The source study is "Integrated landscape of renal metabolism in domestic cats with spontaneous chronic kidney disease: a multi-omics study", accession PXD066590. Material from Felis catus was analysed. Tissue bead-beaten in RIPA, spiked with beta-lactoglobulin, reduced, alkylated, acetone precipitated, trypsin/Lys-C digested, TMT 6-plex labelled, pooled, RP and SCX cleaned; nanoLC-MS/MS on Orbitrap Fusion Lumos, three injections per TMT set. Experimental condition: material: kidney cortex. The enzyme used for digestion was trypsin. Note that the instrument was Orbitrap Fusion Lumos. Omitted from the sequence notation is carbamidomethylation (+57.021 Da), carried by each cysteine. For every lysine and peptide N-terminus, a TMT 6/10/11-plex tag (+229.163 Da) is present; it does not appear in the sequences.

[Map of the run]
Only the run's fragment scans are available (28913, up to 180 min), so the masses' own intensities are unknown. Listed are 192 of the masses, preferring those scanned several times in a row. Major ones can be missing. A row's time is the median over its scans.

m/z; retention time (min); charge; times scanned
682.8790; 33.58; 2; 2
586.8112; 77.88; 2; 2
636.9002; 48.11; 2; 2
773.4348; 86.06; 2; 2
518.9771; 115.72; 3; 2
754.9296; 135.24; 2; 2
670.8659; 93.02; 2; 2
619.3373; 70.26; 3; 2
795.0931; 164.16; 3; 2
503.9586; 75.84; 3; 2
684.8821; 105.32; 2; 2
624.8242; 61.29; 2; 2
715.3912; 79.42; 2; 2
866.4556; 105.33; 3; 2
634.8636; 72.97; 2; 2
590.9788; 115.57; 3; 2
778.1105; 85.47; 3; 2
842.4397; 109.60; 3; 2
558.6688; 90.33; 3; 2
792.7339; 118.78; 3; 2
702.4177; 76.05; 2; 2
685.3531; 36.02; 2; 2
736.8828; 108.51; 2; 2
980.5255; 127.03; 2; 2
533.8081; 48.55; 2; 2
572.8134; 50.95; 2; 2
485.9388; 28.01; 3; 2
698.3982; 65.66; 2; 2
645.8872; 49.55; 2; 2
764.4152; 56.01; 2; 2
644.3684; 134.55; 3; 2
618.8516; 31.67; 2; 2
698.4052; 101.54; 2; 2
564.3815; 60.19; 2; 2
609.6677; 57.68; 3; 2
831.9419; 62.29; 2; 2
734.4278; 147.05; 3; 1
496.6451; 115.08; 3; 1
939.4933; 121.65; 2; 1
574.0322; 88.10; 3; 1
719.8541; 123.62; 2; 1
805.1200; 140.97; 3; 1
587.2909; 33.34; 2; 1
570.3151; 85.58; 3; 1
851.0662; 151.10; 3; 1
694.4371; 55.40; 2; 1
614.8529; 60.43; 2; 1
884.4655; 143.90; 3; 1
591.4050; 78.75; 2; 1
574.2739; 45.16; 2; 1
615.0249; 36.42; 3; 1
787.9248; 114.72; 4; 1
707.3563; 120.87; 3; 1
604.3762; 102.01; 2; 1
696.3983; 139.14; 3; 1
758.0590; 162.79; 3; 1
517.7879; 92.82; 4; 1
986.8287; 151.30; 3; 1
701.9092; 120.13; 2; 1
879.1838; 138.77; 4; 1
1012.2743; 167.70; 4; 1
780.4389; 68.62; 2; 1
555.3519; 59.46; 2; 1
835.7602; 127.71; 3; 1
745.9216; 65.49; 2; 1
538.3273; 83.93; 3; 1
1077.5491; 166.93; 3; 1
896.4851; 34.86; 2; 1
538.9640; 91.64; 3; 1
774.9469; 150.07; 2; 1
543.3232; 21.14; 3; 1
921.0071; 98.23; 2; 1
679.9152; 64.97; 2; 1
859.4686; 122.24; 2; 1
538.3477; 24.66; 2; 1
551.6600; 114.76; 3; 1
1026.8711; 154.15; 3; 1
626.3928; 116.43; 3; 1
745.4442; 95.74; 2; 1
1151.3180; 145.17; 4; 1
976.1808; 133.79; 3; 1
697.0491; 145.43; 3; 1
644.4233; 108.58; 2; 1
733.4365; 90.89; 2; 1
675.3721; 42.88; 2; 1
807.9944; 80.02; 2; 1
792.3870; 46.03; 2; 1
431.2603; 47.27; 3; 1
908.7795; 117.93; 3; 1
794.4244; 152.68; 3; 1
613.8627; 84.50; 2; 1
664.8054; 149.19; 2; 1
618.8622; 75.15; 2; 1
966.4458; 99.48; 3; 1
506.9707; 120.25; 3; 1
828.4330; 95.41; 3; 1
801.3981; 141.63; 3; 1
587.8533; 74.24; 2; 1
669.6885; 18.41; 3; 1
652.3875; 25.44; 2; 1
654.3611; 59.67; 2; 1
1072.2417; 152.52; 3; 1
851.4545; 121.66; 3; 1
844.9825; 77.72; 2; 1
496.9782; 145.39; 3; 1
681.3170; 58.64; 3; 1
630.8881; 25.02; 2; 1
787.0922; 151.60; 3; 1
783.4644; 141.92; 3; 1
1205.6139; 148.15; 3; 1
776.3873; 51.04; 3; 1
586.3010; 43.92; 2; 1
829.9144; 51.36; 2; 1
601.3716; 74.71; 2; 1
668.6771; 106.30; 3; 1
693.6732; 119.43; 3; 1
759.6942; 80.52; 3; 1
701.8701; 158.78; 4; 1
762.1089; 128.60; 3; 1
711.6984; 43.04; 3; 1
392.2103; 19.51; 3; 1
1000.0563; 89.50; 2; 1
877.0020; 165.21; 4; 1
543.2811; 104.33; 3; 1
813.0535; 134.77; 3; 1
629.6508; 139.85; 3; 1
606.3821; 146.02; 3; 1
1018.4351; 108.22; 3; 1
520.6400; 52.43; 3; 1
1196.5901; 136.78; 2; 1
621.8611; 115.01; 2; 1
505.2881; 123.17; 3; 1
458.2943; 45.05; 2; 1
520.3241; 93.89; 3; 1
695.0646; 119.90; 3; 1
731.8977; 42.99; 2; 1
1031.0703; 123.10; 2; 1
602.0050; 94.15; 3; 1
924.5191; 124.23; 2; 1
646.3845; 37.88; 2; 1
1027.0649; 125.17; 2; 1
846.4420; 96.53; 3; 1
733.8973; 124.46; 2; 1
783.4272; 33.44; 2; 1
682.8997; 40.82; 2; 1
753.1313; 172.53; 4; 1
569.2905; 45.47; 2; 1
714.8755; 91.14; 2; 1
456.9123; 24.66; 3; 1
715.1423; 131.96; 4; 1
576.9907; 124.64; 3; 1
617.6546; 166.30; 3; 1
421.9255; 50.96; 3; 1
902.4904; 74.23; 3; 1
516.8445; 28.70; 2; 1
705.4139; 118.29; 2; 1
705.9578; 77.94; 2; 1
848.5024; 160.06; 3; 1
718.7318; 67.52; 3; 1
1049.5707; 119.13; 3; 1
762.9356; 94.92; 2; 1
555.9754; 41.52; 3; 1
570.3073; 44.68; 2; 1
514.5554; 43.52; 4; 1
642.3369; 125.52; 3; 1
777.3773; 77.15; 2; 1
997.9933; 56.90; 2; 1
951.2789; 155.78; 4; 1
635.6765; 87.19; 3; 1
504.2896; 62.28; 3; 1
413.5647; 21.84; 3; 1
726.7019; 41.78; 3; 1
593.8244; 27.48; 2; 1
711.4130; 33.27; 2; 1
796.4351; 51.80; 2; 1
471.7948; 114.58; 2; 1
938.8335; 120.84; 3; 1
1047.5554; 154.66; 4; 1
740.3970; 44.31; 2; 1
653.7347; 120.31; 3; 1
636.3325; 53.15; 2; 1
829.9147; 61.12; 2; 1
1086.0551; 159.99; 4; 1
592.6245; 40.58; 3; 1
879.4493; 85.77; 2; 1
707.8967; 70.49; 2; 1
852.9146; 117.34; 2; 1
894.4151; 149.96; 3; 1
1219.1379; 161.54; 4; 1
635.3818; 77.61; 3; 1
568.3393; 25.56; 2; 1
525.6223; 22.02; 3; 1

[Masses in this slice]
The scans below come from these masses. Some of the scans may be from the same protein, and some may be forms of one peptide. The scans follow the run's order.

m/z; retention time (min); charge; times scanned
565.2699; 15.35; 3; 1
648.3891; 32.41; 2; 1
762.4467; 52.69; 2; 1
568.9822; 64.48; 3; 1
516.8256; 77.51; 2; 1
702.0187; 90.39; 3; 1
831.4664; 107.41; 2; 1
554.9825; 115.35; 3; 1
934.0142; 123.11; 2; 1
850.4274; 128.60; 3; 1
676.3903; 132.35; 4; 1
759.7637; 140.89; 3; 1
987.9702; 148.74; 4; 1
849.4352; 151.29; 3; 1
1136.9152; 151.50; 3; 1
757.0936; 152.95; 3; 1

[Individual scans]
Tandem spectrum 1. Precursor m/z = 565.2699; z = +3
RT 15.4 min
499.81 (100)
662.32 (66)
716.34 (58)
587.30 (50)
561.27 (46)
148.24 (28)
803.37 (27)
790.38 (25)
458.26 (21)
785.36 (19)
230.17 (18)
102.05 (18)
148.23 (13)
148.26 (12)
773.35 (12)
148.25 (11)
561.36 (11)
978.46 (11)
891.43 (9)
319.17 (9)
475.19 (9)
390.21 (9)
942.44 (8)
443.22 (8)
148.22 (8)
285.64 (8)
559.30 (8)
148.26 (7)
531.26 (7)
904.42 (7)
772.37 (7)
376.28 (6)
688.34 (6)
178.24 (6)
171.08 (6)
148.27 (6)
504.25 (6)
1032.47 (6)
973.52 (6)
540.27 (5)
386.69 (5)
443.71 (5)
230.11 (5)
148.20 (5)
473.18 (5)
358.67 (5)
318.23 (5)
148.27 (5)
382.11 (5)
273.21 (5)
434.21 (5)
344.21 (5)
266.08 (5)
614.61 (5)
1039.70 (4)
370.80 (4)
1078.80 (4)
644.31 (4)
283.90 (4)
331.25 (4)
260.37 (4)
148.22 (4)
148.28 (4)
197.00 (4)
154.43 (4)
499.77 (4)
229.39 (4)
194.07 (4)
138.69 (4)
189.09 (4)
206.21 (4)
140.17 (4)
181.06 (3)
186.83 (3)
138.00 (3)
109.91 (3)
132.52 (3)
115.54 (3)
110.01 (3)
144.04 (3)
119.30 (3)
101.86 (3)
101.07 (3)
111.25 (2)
Assignments: 319.17 [y3], 390.21 [y4], 504.25 [y5], 561.27 [y6], 662.32 [y7], 790.38 [y8], 891.43 [y9], 978.46 [y10], 344.21 [b2], 458.26 [b3], 587.30 [b4], 716.34 [b5], 803.37 [b6], 904.42 [b7], 1032.47 [b8], 644.31 [y7-H2O], 772.37 [y8-H2O], 773.35 [y8-NH3], 386.69 [y8-H2O^2+], 785.36 [b6-H2O], 559.30 [a4], 688.34 [a5], 171.08 [internal ST-H2O], 189.09 [internal ST], 230.11 [internal TQ], 101.07 [immonium Q], 102.05 [immonium E], 230.17 [cleaved tag]
Best candidate: GGNEESTQTGNAGSR [99%]
Protein: Superoxide dismutase [Cu-Zn] (A0ABI7XFM9)

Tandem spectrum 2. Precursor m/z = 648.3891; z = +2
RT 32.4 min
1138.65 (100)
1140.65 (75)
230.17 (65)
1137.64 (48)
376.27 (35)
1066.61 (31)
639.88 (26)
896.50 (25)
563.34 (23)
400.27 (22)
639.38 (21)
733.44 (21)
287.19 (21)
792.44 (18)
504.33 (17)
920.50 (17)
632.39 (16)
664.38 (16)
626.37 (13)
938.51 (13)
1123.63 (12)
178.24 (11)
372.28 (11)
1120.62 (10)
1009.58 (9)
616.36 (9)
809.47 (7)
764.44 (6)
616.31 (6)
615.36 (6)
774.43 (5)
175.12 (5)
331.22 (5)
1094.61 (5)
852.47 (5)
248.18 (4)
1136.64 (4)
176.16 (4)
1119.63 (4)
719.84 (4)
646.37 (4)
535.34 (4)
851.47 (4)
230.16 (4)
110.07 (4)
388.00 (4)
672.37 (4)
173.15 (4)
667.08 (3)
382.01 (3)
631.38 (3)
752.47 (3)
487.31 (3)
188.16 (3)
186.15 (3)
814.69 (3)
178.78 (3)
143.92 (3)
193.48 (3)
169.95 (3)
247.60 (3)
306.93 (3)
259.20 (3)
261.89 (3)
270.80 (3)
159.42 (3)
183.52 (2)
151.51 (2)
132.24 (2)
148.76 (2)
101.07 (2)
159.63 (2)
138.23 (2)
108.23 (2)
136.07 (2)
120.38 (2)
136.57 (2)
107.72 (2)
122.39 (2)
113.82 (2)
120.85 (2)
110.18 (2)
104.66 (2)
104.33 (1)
Assignments: 376.27 [y1], 504.33 [y2], 632.39 [y3], 733.44 [y4], 896.50 [y5], 1009.58 [y6], 287.19 [b1], 400.27 [b2], 563.34 [b3], 664.38 [b4], 792.44 [b5], 920.50 [b6], 487.31 [y2-NH3], 615.36 [y3-NH3], 774.43 [b5-H2O], 259.20 [a1], 372.28 [a2], 535.34 [a3], 764.44 [a5], 639.38 [prec-H2O^2+], 639.88 [prec-NH3^2+], 101.07 [immonium Q], 136.07 [immonium Y], 230.17 [cleaved tag]
Best candidate: GLYTQQK [99%]
Protein: Beta-catenin-interacting ICAT domain-containing protein (LZIC, A0ABI8A655)

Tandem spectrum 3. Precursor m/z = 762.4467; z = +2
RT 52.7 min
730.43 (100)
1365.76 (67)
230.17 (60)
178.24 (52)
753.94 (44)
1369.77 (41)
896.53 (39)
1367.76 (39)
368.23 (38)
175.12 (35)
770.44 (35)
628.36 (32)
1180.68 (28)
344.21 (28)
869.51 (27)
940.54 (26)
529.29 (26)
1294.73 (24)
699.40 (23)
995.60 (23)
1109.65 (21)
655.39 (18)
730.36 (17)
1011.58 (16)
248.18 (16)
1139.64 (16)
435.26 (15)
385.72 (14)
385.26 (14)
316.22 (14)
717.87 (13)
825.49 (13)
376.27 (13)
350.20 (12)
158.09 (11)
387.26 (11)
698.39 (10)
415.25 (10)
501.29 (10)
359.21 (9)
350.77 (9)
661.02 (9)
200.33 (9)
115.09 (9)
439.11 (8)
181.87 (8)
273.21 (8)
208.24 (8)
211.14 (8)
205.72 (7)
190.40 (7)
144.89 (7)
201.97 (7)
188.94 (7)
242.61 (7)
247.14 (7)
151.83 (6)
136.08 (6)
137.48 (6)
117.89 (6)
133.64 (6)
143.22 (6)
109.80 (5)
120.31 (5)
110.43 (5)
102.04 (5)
Assignments: 175.12 [y1], 385.26 [y3], 655.39 [y6], 825.49 [y8], 896.53 [y9], 995.60 [y10], 1109.65 [y11], 1180.68 [y12], 344.21 [b1], 415.25 [b2], 529.29 [b3], 628.36 [b4], 699.40 [b5], 770.44 [b6], 869.51 [b7], 940.54 [b8], 1011.58 [b9], 1139.64 [b10], 158.09 [y1-NH3], 368.23 [y3-NH3], 316.22 [a1], 387.26 [a2], 501.29 [a3], 753.94 [prec-NH3^2+], 211.14 [internal PL], 230.17 [cleaved tag]
Best candidate: NANVAAVAAQPLR [99%]
Protein: Apolipoprotein E (NOP53, A0ABI7Y5R7)

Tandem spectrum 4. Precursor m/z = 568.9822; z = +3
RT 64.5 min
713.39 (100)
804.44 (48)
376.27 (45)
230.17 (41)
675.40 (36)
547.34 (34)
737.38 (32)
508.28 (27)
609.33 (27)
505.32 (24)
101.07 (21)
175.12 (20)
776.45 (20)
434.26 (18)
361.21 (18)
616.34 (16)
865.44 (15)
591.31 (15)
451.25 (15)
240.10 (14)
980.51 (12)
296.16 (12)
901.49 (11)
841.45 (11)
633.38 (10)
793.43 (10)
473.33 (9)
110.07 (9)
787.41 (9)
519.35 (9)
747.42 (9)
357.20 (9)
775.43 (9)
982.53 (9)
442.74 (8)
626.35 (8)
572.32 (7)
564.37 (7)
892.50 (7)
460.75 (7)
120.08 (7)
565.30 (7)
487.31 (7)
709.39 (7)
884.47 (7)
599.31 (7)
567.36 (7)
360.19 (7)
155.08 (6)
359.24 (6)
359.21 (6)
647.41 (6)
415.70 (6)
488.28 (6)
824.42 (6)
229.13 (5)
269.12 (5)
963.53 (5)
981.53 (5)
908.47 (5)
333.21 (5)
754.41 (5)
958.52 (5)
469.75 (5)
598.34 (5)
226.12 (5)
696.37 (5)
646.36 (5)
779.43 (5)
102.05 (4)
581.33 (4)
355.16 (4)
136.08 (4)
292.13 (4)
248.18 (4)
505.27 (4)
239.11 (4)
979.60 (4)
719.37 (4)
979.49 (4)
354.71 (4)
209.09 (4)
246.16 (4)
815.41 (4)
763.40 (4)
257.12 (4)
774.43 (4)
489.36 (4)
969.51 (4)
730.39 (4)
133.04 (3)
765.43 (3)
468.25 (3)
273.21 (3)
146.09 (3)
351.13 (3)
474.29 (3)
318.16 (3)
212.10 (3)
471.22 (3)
Assignments: 376.27 [y1], 505.32 [y2], 633.38 [y3], 747.42 [y4], 451.25 [y6^2+], 434.26 [b2], 547.34 [b3], 675.40 [b4], 804.44 [b5], 901.49 [b6], 958.52 [b7], 487.31 [y2-H2O], 616.34 [y3-NH3], 730.39 [y4-NH3], 442.74 [y6-NH3^2+], 787.41 [b5-NH3], 884.47 [b6-NH3], 519.35 [a3], 647.41 [a4], 776.45 [a5], 269.12 [internal PGN], 355.16 [internal QEP], 468.25 [internal IQEP], 101.07 [immonium Q], 102.05 [immonium E], 120.08 [immonium F], 230.17 [cleaved tag]
Best candidate: FGIQEPGNQEK [99%]
Protein: RAN binding protein 2 (RANBP2, A0ABI7W1R7)

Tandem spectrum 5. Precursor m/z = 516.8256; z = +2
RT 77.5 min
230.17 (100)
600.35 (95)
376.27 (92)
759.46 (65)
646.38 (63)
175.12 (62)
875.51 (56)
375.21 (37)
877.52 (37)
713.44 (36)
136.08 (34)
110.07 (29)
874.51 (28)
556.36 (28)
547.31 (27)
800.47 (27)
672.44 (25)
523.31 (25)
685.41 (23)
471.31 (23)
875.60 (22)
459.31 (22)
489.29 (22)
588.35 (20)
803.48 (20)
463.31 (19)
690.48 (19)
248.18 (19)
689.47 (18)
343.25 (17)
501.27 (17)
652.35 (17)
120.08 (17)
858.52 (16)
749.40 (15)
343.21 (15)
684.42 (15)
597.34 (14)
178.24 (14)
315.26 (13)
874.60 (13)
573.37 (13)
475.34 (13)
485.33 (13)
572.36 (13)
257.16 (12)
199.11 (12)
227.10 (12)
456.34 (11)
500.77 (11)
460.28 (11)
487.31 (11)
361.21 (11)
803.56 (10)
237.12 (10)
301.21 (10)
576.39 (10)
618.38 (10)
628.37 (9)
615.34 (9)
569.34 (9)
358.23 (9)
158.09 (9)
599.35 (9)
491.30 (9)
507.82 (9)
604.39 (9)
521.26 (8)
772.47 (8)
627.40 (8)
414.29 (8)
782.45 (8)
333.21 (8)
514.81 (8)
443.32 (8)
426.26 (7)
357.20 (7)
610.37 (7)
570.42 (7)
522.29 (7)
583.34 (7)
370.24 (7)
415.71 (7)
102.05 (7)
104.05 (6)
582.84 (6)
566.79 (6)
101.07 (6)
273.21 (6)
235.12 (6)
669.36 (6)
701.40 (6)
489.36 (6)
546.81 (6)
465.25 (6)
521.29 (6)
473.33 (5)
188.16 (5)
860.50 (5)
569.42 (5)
Assignments: 175.12 [y1], 573.37 [y5], 672.44 [y6], 361.21 [b1], 460.28 [b2], 547.31 [b3], 646.38 [b4], 759.46 [b5], 858.52 [b6], 158.09 [y1-NH3], 257.16 [y2-NH3], 370.24 [y3-NH3], 628.37 [b4-H2O], 333.21 [a1], 618.38 [a4], 507.82 [prec-H2O^2+], 104.05 [immonium M], 230.17 [cleaved tag]
Best candidate: MVSVLVR [98%]
Protein: Protein amnionless (AMN, A0ABI7X4M4)

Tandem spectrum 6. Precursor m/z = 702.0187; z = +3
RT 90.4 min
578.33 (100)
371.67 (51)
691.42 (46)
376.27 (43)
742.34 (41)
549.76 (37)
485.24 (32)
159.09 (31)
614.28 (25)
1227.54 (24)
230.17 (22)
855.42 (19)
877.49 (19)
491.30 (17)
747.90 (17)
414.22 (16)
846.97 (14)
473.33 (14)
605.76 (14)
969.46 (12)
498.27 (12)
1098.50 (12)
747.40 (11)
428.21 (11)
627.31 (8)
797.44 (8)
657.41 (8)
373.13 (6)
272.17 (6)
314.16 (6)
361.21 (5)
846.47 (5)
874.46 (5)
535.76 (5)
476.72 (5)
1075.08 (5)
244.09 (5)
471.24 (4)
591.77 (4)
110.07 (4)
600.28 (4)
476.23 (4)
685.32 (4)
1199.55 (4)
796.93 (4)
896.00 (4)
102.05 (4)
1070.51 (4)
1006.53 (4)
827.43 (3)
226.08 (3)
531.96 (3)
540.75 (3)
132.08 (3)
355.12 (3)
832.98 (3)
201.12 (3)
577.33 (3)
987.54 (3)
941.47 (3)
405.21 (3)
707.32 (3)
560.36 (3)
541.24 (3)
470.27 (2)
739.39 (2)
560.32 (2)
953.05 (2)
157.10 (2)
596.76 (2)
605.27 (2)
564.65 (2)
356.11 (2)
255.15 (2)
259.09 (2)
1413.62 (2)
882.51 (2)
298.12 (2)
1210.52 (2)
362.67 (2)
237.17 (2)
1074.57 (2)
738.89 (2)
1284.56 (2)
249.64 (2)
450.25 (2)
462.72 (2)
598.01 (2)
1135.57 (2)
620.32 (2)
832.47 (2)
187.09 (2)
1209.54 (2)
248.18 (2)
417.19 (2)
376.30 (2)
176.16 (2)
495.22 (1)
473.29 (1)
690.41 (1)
Assignments: 376.27 [y1], 491.30 [y2], 578.33 [y3], 691.42 [y4], 877.49 [y5], 1006.53 [y6], 1135.57 [y7], 361.21 [b1], 498.27 [b2], 249.64 [b2^2+], 627.31 [b3], 314.16 [b3^2+], 742.34 [b4], 371.67 [b4^2+], 855.42 [b5], 428.21 [b5^2+], 969.46 [b6], 485.24 [b6^2+], 1098.50 [b7], 549.76 [b7^2+], 1227.54 [b8], 614.28 [b8^2+], 1413.62 [b9], 707.32 [b9^2+], 473.29 [y2-H2O], 560.32 [y3-H2O], 362.67 [b4-H2O^2+], 476.23 [b6-H2O^2+], 476.72 [b6-NH3^2+], 540.75 [b7-H2O^2+], 541.24 [b7-NH3^2+], 1209.54 [b8-H2O], 1210.52 [b8-NH3], 605.27 [b8-H2O^2+], 605.76 [b8-NH3^2+], 470.27 [a2], 827.43 [a5], 941.47 [a6], 1070.51 [a7], 1199.55 [a8], 201.12 [internal IS], 226.08 [internal NE-H2O], 244.09 [internal NE], 259.09 [internal EE], 355.12 [internal NEE-H2O], 373.13 [internal NEE], 495.22 [internal HEDI], 102.05 [immonium E], 110.07 [immonium H], 159.09 [immonium W], 230.17 [cleaved tag]
Best candidate: MHEDINEEWISDK [99%]
Protein: NADH-ubiquinone oxidoreductase 75 kDa subunit, mitochondrial (NDUFS1, A0ABI7ZB33)

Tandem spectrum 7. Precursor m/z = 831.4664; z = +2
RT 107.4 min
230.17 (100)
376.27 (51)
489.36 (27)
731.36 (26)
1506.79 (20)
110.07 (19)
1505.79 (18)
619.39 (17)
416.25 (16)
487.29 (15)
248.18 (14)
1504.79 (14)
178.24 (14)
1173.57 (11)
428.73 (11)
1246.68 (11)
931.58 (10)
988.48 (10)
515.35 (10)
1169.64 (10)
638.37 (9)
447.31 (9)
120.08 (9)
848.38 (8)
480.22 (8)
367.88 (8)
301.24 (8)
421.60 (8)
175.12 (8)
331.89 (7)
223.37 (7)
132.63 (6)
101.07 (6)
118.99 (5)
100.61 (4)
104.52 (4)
Assignments: 376.27 [y1], 489.36 [y2], 931.58 [y6], 1246.68 [y9], 416.25 [b1], 487.29 [b2], 731.36 [b4], 1173.57 [b8], 101.07 [immonium Q], 230.17 [cleaved tag]
Best candidate: WAEDQNSLLK [99%]
Protein: RAN binding protein 2 (RANBP2, A0ABI7W1R7)

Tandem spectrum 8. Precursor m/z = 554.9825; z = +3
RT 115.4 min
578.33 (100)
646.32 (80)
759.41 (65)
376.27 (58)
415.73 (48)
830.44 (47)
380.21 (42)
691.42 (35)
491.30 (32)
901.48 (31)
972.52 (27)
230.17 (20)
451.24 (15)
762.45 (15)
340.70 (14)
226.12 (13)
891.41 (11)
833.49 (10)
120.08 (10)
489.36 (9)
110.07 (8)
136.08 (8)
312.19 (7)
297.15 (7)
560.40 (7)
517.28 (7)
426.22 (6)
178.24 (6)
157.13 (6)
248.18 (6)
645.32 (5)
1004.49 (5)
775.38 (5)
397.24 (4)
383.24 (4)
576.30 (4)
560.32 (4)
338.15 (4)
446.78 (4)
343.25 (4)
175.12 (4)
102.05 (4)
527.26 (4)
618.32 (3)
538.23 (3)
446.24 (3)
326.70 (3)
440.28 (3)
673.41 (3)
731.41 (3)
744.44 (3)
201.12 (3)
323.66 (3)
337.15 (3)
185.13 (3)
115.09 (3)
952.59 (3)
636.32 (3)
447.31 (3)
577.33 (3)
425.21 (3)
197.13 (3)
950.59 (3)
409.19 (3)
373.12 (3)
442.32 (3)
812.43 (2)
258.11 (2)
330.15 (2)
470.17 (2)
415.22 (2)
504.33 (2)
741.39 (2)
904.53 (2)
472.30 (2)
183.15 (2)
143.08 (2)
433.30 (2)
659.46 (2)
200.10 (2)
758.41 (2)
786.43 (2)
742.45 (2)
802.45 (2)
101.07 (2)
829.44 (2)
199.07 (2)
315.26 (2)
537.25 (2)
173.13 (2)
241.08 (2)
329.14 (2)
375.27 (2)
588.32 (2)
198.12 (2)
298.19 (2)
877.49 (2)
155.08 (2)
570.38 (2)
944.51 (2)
Assignments: 376.27 [y1], 491.30 [y2], 578.33 [y3], 691.42 [y4], 762.45 [y5], 833.49 [y6], 904.53 [y7], 446.24 [b2], 517.28 [b3], 646.32 [b4], 759.41 [b5], 830.44 [b6], 901.48 [b7], 972.52 [b8], 560.32 [y3-H2O], 673.41 [y4-H2O], 744.44 [y5-H2O], 741.39 [b5-H2O], 812.43 [b6-H2O], 731.41 [a5], 802.45 [a6], 115.09 [internal AA-CO], 143.08 [internal AA], 157.13 [internal LA-CO], 173.13 [internal LS-CO], 185.13 [internal LA], 201.12 [internal LS], 102.05 [immonium E], 230.17 [cleaved tag]
Best candidate: SEAELAAALSDK [99%]
Protein: Lamin B2 (LMNB2, A0ABI7YKX7)

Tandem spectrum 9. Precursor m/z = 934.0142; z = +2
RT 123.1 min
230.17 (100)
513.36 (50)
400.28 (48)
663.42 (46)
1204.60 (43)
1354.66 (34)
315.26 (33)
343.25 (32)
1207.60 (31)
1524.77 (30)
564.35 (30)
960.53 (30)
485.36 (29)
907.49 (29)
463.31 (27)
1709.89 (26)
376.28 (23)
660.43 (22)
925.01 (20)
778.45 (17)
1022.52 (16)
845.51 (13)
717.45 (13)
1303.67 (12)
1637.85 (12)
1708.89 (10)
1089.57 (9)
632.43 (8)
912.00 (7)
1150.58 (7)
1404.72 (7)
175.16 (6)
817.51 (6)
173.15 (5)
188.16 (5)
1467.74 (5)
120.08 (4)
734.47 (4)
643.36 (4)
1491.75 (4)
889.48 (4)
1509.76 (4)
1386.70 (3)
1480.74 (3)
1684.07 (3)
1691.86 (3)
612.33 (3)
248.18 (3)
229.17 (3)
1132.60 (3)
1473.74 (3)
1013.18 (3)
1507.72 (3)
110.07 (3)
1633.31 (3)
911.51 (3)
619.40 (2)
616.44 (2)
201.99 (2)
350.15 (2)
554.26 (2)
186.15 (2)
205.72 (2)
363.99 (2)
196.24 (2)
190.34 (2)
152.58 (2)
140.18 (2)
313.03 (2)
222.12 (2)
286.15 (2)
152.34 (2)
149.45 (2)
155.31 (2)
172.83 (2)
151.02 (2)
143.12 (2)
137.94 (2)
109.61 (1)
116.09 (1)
Assignments: 376.28 [y1], 463.31 [y2], 564.35 [y3], 663.42 [y4], 778.45 [y5], 907.49 [y6], 1022.52 [y7], 1150.58 [y8], 1207.60 [y9], 1354.66 [y10], 1467.74 [y11], 1524.77 [y12], 343.25 [b1], 400.28 [b2], 513.36 [b3], 660.43 [b4], 717.45 [b5], 845.51 [b6], 960.53 [b7], 1089.57 [b8], 1204.60 [b9], 1303.67 [b10], 1404.72 [b11], 1491.75 [b12], 889.48 [y6-H2O], 1386.70 [b11-H2O], 1473.74 [b12-H2O], 315.26 [a1], 485.36 [a3], 632.43 [a4], 817.51 [a6], 925.01 [prec-H2O^2+], 120.08 [immonium F], 230.17 [cleaved tag]
Best candidate: IGIFGQDEDVTSK [99%]
Protein: Sarcoplasmic/endoplasmic reticulum calcium ATPase 2 (ATP2A2, Q00779)

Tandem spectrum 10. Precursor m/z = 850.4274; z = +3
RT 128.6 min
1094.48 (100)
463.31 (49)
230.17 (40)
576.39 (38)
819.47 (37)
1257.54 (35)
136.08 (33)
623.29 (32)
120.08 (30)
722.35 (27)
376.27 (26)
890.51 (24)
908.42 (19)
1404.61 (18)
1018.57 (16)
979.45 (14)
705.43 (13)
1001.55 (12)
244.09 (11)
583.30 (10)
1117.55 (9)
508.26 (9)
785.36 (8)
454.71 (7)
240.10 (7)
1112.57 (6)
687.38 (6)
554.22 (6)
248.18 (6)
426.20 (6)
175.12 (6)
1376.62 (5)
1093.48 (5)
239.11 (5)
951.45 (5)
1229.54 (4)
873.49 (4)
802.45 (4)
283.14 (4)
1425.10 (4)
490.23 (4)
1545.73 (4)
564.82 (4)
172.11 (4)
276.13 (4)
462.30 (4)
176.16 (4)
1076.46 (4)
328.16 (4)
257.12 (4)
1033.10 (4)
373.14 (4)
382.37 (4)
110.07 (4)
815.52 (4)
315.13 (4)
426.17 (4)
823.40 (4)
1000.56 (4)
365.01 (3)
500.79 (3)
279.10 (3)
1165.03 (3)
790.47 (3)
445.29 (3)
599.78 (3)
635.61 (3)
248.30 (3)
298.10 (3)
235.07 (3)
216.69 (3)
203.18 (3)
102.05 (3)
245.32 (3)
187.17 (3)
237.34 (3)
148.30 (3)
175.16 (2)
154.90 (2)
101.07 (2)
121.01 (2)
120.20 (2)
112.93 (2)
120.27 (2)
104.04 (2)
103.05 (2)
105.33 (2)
Assignments: 376.27 [y1], 463.31 [y2], 576.39 [y3], 705.43 [y4], 819.47 [y5], 890.51 [y6], 1018.57 [y7], 508.26 [b2], 623.29 [b3], 722.35 [b4], 908.42 [b6], 979.45 [b7], 445.29 [y2-H2O], 802.45 [y5-NH3], 873.49 [y6-NH3], 1000.56 [y7-H2O], 1001.55 [y7-NH3], 564.82 [y8-H2O^2+], 1076.46 [b8-NH3], 951.45 [a7], 244.09 [internal NE], 257.12 [internal QQ], 276.13 [internal FQ], 315.13 [internal ANE], 328.16 [internal QQA], 101.07 [immonium Q], 102.05 [immonium E], 120.08 [immonium F], 136.08 [immonium Y], 230.17 [cleaved tag]
Best candidate: YDDVEGANYFQQANELSK [99%]
Protein: NADH-ubiquinone oxidoreductase 75 kDa subunit, mitochondrial (NDUFS1, A0ABI7ZB33)

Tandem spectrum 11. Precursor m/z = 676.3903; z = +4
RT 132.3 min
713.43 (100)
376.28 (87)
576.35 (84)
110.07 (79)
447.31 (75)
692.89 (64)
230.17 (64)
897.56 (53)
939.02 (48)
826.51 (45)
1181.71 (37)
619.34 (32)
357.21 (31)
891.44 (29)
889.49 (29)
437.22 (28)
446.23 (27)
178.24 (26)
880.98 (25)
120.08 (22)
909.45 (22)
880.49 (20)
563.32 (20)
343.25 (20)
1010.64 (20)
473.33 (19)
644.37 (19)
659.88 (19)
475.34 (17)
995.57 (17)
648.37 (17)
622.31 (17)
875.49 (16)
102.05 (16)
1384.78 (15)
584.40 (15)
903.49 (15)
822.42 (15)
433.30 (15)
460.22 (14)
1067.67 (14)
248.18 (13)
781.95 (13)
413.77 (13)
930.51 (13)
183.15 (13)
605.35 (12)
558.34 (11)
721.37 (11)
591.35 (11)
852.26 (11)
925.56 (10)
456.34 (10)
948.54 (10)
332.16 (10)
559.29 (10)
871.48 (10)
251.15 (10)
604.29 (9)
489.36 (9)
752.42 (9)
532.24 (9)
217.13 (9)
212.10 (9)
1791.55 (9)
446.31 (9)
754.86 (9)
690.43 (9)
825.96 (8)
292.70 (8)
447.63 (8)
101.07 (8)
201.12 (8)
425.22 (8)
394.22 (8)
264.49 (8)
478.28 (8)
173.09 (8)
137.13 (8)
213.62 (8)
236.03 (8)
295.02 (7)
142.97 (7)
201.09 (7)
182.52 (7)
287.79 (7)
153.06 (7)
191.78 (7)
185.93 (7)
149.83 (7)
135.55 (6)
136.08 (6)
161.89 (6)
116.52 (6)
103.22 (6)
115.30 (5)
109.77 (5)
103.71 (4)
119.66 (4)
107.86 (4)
Assignments: 376.28 [y1], 447.31 [y2], 576.35 [y3], 357.21 [y4^2+], 925.56 [y6], 644.37 [y9^2+], 1384.78 [y10], 692.89 [y10^2+], 903.49 [y14^2+], 343.25 [b1], 456.34 [b2], 584.40 [b3], 897.56 [b6], 1010.64 [b7], 1067.67 [b8], 1181.71 [b9], 659.88 [b10^2+], 781.95 [b12^2+], 889.49 [b14^2+], 939.02 [b15^2+], 995.57 [b16^2+], 558.34 [y3-H2O], 752.42 [y11-H2O^2+], 880.49 [b14-H2O^2+], 880.98 [b14-NH3^2+], 930.51 [b15-NH3^2+], 173.09 [internal EA-CO], 201.09 [internal EA], 251.15 [internal LH], 332.16 [internal PFS], 460.22 [internal PFSQ], 559.29 [internal PFSQV], 101.07 [immonium Q], 102.05 [immonium E], 110.07 [immonium H], 120.08 [immonium F], 230.17 [cleaved tag]
Best candidate: ILQEIALGNHPFSQVLHEAK [99%]
Protein: NADH-ubiquinone oxidoreductase 75 kDa subunit, mitochondrial (NDUFS1, A0ABI7ZB33)

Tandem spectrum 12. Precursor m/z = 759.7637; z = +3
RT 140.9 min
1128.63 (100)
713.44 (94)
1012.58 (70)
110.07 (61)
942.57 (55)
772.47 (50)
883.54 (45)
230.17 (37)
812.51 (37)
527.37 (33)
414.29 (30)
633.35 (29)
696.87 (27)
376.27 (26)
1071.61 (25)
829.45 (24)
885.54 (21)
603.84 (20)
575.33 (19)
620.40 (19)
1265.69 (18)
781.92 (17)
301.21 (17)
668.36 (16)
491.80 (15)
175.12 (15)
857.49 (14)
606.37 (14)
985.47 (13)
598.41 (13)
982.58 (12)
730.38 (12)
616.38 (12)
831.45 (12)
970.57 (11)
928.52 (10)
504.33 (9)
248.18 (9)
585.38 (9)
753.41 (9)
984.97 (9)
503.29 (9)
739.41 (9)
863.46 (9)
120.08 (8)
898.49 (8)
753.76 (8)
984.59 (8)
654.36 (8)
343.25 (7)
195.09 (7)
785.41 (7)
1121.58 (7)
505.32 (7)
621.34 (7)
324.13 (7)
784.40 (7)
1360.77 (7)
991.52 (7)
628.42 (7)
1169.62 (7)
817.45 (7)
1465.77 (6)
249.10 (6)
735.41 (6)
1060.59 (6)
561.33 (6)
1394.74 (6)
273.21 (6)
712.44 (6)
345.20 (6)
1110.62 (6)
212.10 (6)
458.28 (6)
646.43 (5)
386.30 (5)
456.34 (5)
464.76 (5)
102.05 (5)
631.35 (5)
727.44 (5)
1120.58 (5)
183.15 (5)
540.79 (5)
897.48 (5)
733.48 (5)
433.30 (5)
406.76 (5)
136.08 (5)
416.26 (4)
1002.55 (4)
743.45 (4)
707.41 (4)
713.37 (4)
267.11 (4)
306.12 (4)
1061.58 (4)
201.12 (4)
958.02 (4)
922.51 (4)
Assignments: 175.12 [y1], 416.26 [y4], 503.29 [y5], 616.38 [y6], 772.47 [y8], 885.54 [y9], 942.57 [y10], 1071.61 [y11], 1128.63 [y12], 1265.69 [y13], 633.35 [y13^2+], 1394.74 [y14], 1465.77 [y15], 301.21 [b1], 414.29 [b2], 527.37 [b3], 598.41 [b4], 713.44 [b5], 812.51 [b6], 883.54 [b7], 1012.58 [b8], 575.33 [b9^2+], 603.84 [b10^2+], 668.36 [b11^2+], 696.87 [b12^2+], 753.41 [b13^2+], 781.92 [b14^2+], 831.45 [b15^2+], 1002.55 [b19^2+], 1110.62 [y12-H2O], 922.51 [b17-H2O^2+], 958.02 [b18-H2O^2+], 273.21 [a1], 386.30 [a2], 984.59 [a8], 753.76 [prec-H2O^3+], 195.09 [internal HG], 201.12 [internal LS], 249.10 [internal EH-H2O], 267.11 [internal EH], 306.12 [internal EHG-H2O], 324.13 [internal EHG], 102.05 [immonium E], 110.07 [immonium H], 230.17 [cleaved tag]
Best candidate: ALLADVAEHGEGLGVLSAAVR [99%]
Protein: Protein amnionless (AMN, A0ABI7X4M4)

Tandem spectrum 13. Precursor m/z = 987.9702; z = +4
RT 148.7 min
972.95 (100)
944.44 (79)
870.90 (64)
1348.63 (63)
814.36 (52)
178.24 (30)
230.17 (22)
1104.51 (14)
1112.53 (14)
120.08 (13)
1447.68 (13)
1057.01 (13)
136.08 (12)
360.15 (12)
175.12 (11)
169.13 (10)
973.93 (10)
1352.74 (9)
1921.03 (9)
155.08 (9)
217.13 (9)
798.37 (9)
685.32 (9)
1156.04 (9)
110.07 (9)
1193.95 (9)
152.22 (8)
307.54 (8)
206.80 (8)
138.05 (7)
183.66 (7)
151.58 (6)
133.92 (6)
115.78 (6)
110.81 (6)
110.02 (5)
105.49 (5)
Assignments: 175.12 [y1], 1104.51 [y9], 1348.63 [y11], 685.32 [b7^2+], 814.36 [b9^2+], 870.90 [b10^2+], 944.44 [b11^2+], 972.95 [b12^2+], 1112.53 [b15-H2O^2+], 155.08 [internal GP], 360.15 [internal PFD], 120.08 [immonium F], 230.17 [cleaved tag]
Best candidate: DESCCMKEEIFGPVTCVVPFDSEEEVIQR as its M+1 isotope [90%]
Protein: Aldehyde dehydrogenase domain-containing protein (ALDH8A1, A0ABI7X8L8)

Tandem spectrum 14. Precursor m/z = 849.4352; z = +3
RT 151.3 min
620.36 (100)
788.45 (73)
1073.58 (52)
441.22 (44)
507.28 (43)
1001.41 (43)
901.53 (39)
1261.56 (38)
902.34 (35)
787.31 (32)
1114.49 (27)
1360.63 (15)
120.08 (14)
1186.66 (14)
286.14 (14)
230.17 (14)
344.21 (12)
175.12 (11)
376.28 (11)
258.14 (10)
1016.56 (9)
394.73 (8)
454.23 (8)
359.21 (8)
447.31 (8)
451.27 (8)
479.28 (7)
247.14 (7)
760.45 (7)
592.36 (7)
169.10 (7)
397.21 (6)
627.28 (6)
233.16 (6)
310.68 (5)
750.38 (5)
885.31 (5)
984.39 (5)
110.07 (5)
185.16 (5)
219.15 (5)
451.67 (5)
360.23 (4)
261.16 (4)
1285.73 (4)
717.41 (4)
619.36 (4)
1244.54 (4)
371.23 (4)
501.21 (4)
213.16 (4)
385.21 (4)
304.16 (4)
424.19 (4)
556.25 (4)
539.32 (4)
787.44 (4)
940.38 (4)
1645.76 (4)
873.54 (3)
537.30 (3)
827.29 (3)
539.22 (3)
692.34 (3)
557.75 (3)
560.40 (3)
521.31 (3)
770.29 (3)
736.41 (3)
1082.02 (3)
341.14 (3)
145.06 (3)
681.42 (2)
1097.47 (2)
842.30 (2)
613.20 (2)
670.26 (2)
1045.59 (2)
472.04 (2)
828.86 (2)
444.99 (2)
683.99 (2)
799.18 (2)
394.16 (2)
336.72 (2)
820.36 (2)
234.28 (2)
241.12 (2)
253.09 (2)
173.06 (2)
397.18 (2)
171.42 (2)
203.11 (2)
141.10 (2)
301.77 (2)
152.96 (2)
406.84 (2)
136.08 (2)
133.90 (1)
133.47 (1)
Assignments: 175.12 [y1], 304.16 [y2], 441.22 [y3], 556.25 [y4], 627.28 [y5], 787.31 [y6], 394.16 [y6^2+], 902.34 [y7], 451.67 [y7^2+], 1001.41 [y8], 501.21 [y8^2+], 1114.49 [y9], 557.75 [y9^2+], 1261.56 [y10], 1360.63 [y11], 1645.76 [y14], 344.21 [b1], 507.28 [b2], 620.36 [b3], 717.41 [b4], 788.45 [b5], 901.53 [b6], 1016.56 [b7], 1073.58 [b8], 1186.66 [b9], 1285.73 [b10], 424.19 [y3-NH3], 539.22 [y4-NH3], 770.29 [y6-NH3], 885.31 [y7-NH3], 984.39 [y8-NH3], 1097.47 [y9-NH3], 1244.54 [y10-NH3], 479.28 [a2], 592.36 [a3], 760.45 [a5], 873.54 [a6], 1045.59 [a8], 141.10 [internal PA-CO], 145.06 [internal N[Deamidated]G-CO], 169.10 [internal PA], 173.06 [internal N[Deamidated]G], 185.16 [internal IV-CO], 213.16 [internal IV], 219.15 [internal VF-CO], 233.16 [internal FL-CO], 247.14 [internal VF], 253.09 [internal DH], 261.16 [internal FL], 286.14 [internal IN[Deamidated]G], 360.23 [internal IVF], 385.21 [internal N[Deamidated]GIV], 397.21 [internal PAIN[Deamidated]], 454.23 [internal PAIN[Deamidated]G], 110.07 [immonium H], 120.08 [immonium F], 136.08 [immonium Y], 230.17 [cleaved tag]
Best candidate: NYLPAIN[Deamidated]GIVFLVDCADHER [99%]
Protein: small monomeric GTPase (SAR1B, A0ABI7ZJK9)

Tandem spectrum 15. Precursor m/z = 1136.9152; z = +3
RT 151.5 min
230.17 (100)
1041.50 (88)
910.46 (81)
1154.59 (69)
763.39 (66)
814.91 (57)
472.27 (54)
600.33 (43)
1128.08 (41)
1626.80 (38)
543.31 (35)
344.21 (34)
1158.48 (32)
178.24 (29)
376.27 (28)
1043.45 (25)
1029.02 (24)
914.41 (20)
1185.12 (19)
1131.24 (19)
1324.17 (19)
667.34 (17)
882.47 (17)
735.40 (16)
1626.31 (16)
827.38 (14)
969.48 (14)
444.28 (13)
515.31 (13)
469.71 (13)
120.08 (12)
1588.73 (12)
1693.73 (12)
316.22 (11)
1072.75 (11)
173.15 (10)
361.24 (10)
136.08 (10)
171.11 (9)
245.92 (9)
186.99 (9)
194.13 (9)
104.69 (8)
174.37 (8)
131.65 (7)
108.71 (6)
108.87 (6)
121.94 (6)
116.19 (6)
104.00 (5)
Assignments: 376.27 [y1], 667.34 [y3], 827.38 [y4], 914.41 [y5], 1043.45 [y6], 1158.48 [y7], 814.91 [y9^2+], 1029.02 [y13^2+], 1128.08 [y15^2+], 344.21 [b1], 472.27 [b2], 543.31 [b3], 600.33 [b4], 763.39 [b5], 910.46 [b6], 1041.50 [b7], 1154.59 [b8], 316.22 [a1], 444.28 [a2], 515.31 [a3], 735.40 [a5], 882.47 [a6], 1131.24 [prec-NH3^3+], 120.08 [immonium F], 136.08 [immonium Y], 230.17 [cleaved tag]
Best candidate: NQAGYFMLPTVITDIKDESCCMK [99%]
Protein: Aldehyde dehydrogenase domain-containing protein (ALDH8A1, A0ABI7X8L8)

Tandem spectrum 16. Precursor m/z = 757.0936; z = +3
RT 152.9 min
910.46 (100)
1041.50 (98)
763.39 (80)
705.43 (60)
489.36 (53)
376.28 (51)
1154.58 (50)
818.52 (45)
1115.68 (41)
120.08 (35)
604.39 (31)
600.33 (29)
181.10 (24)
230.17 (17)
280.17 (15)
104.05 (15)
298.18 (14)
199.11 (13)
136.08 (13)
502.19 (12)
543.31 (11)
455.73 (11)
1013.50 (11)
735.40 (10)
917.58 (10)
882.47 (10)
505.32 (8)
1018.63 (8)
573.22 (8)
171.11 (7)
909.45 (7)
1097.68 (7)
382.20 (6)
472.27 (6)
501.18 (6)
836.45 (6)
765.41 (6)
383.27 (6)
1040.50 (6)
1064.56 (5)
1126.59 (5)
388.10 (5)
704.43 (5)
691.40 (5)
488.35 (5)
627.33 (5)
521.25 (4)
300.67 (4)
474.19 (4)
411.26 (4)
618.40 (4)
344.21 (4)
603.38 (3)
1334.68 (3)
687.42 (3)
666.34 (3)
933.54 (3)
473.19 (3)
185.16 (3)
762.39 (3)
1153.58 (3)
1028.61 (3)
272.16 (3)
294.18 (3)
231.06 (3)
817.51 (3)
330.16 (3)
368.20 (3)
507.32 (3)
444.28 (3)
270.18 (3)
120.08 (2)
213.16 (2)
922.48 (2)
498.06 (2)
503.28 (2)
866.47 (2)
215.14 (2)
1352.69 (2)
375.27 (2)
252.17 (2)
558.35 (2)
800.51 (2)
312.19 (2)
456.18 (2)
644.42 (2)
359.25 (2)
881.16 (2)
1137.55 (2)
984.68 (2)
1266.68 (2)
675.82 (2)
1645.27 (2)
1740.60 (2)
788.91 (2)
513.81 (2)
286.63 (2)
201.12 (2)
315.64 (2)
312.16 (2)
Against scan 15, this peptide measures about 1139.46 Da lighter. Shared peaks include that scan's b2, b3, b4, b5, b6, b7, b8 and y1. Moved by the same mass, divided by the ion's charge: that scan's y15^2+ to 558.35 (y8^2+ here).
Assignments: 376.28 [y1], 489.36 [y2], 604.39 [y3], 705.43 [y4], 818.52 [y5], 917.58 [y6], 1018.63 [y7], 1115.68 [y8], 558.35 [y8^2+], 344.21 [b1], 472.27 [b2], 543.31 [b3], 600.33 [b4], 763.39 [b5], 910.46 [b6], 1041.50 [b7], 1154.58 [b8], 1352.69 [b10], 359.25 [y1-NH3], 294.18 [y3-NH3^2+], 687.42 [y4-H2O], 800.51 [y5-H2O], 1097.68 [y8-H2O], 1137.55 [b8-NH3], 1334.68 [b10-H2O], 444.28 [a2], 735.40 [a5], 882.47 [a6], 1013.50 [a7], 1126.59 [a8], 171.11 [internal PT-CO], 181.10 [internal PT-H2O], 185.16 [internal VI-CO], 199.11 [internal PT], 201.12 [internal TV], 213.16 [internal VI], 215.14 [internal IT], 280.17 [internal PTV-H2O], 298.18 [internal PTV], 312.16 [internal ITD-H2O], 312.19 [internal LPT], 330.16 [internal ITD], 411.26 [internal LPTV], 627.33 [internal PTVITD], 104.05 [immonium M], 120.08 [immonium F], 136.08 [immonium Y], 230.17 [cleaved tag]
Best candidate: NQAGYFMLPTVITDIK [99%]
Protein: Aldehyde dehydrogenase domain-containing protein (ALDH8A1, A0ABI7X8L8)

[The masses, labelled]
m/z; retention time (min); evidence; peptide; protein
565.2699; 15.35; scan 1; GGNEESTQTGNAGSR; Superoxide dismutase [Cu-Zn] (A0ABI7XFM9)
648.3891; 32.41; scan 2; GLYTQQK; LZIC
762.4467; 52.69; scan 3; NANVAAVAAQPLR; NOP53
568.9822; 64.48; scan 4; FGIQEPGNQEK; RANBP2
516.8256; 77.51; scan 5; MVSVLVR; AMN
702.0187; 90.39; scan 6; MHEDINEEWISDK; NDUFS1
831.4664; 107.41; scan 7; WAEDQNSLLK; RANBP2
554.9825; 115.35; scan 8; SEAELAAALSDK; LMNB2
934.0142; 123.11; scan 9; IGIFGQDEDVTSK; ATP2A2
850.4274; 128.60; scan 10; YDDVEGANYFQQANELSK; NDUFS1
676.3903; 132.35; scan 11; ILQEIALGNHPFSQVLHEAK; NDUFS1
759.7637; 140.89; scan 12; ALLADVAEHGEGLGVLSAAVR; AMN
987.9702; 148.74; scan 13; DESCCMKEEIFGPVTCVVPFDSEEEVIQR as its M+1 isotope; ALDH8A1
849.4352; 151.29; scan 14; NYLPAIN[Deamidated]GIVFLVDCADHER; SAR1B
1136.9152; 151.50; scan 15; NQAGYFMLPTVITDIKDESCCMK; ALDH8A1
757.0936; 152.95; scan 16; NQAGYFMLPTVITDIK; ALDH8A1

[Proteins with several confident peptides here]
- Scans 4 and 7: 2 peptides of RAN binding protein 2 (RANBP2, A0ABI7W1R7). These scans cover residues 803-812 and 1724-1734 of its 3069 residues.
- Scans 5 and 12: 2 peptides of Protein amnionless (AMN, A0ABI7X4M4). These scans cover residues 55-61 and 326-346 of its 449 residues.
- Scans 6, 10 and 11: 3 peptides of NADH-ubiquinone oxidoreductase 75 kDa subunit, mitochondrial (NDUFS1, A0ABI7ZB33). These scans cover residues 241-253, 415-434 and 620-637 of its 691 residues.
- Scans 13, 15 and 16: 3 peptides of Aldehyde dehydrogenase domain-containing protein (ALDH8A1, A0ABI7X8L8). These scans cover residues 398-442 of its 518 residues.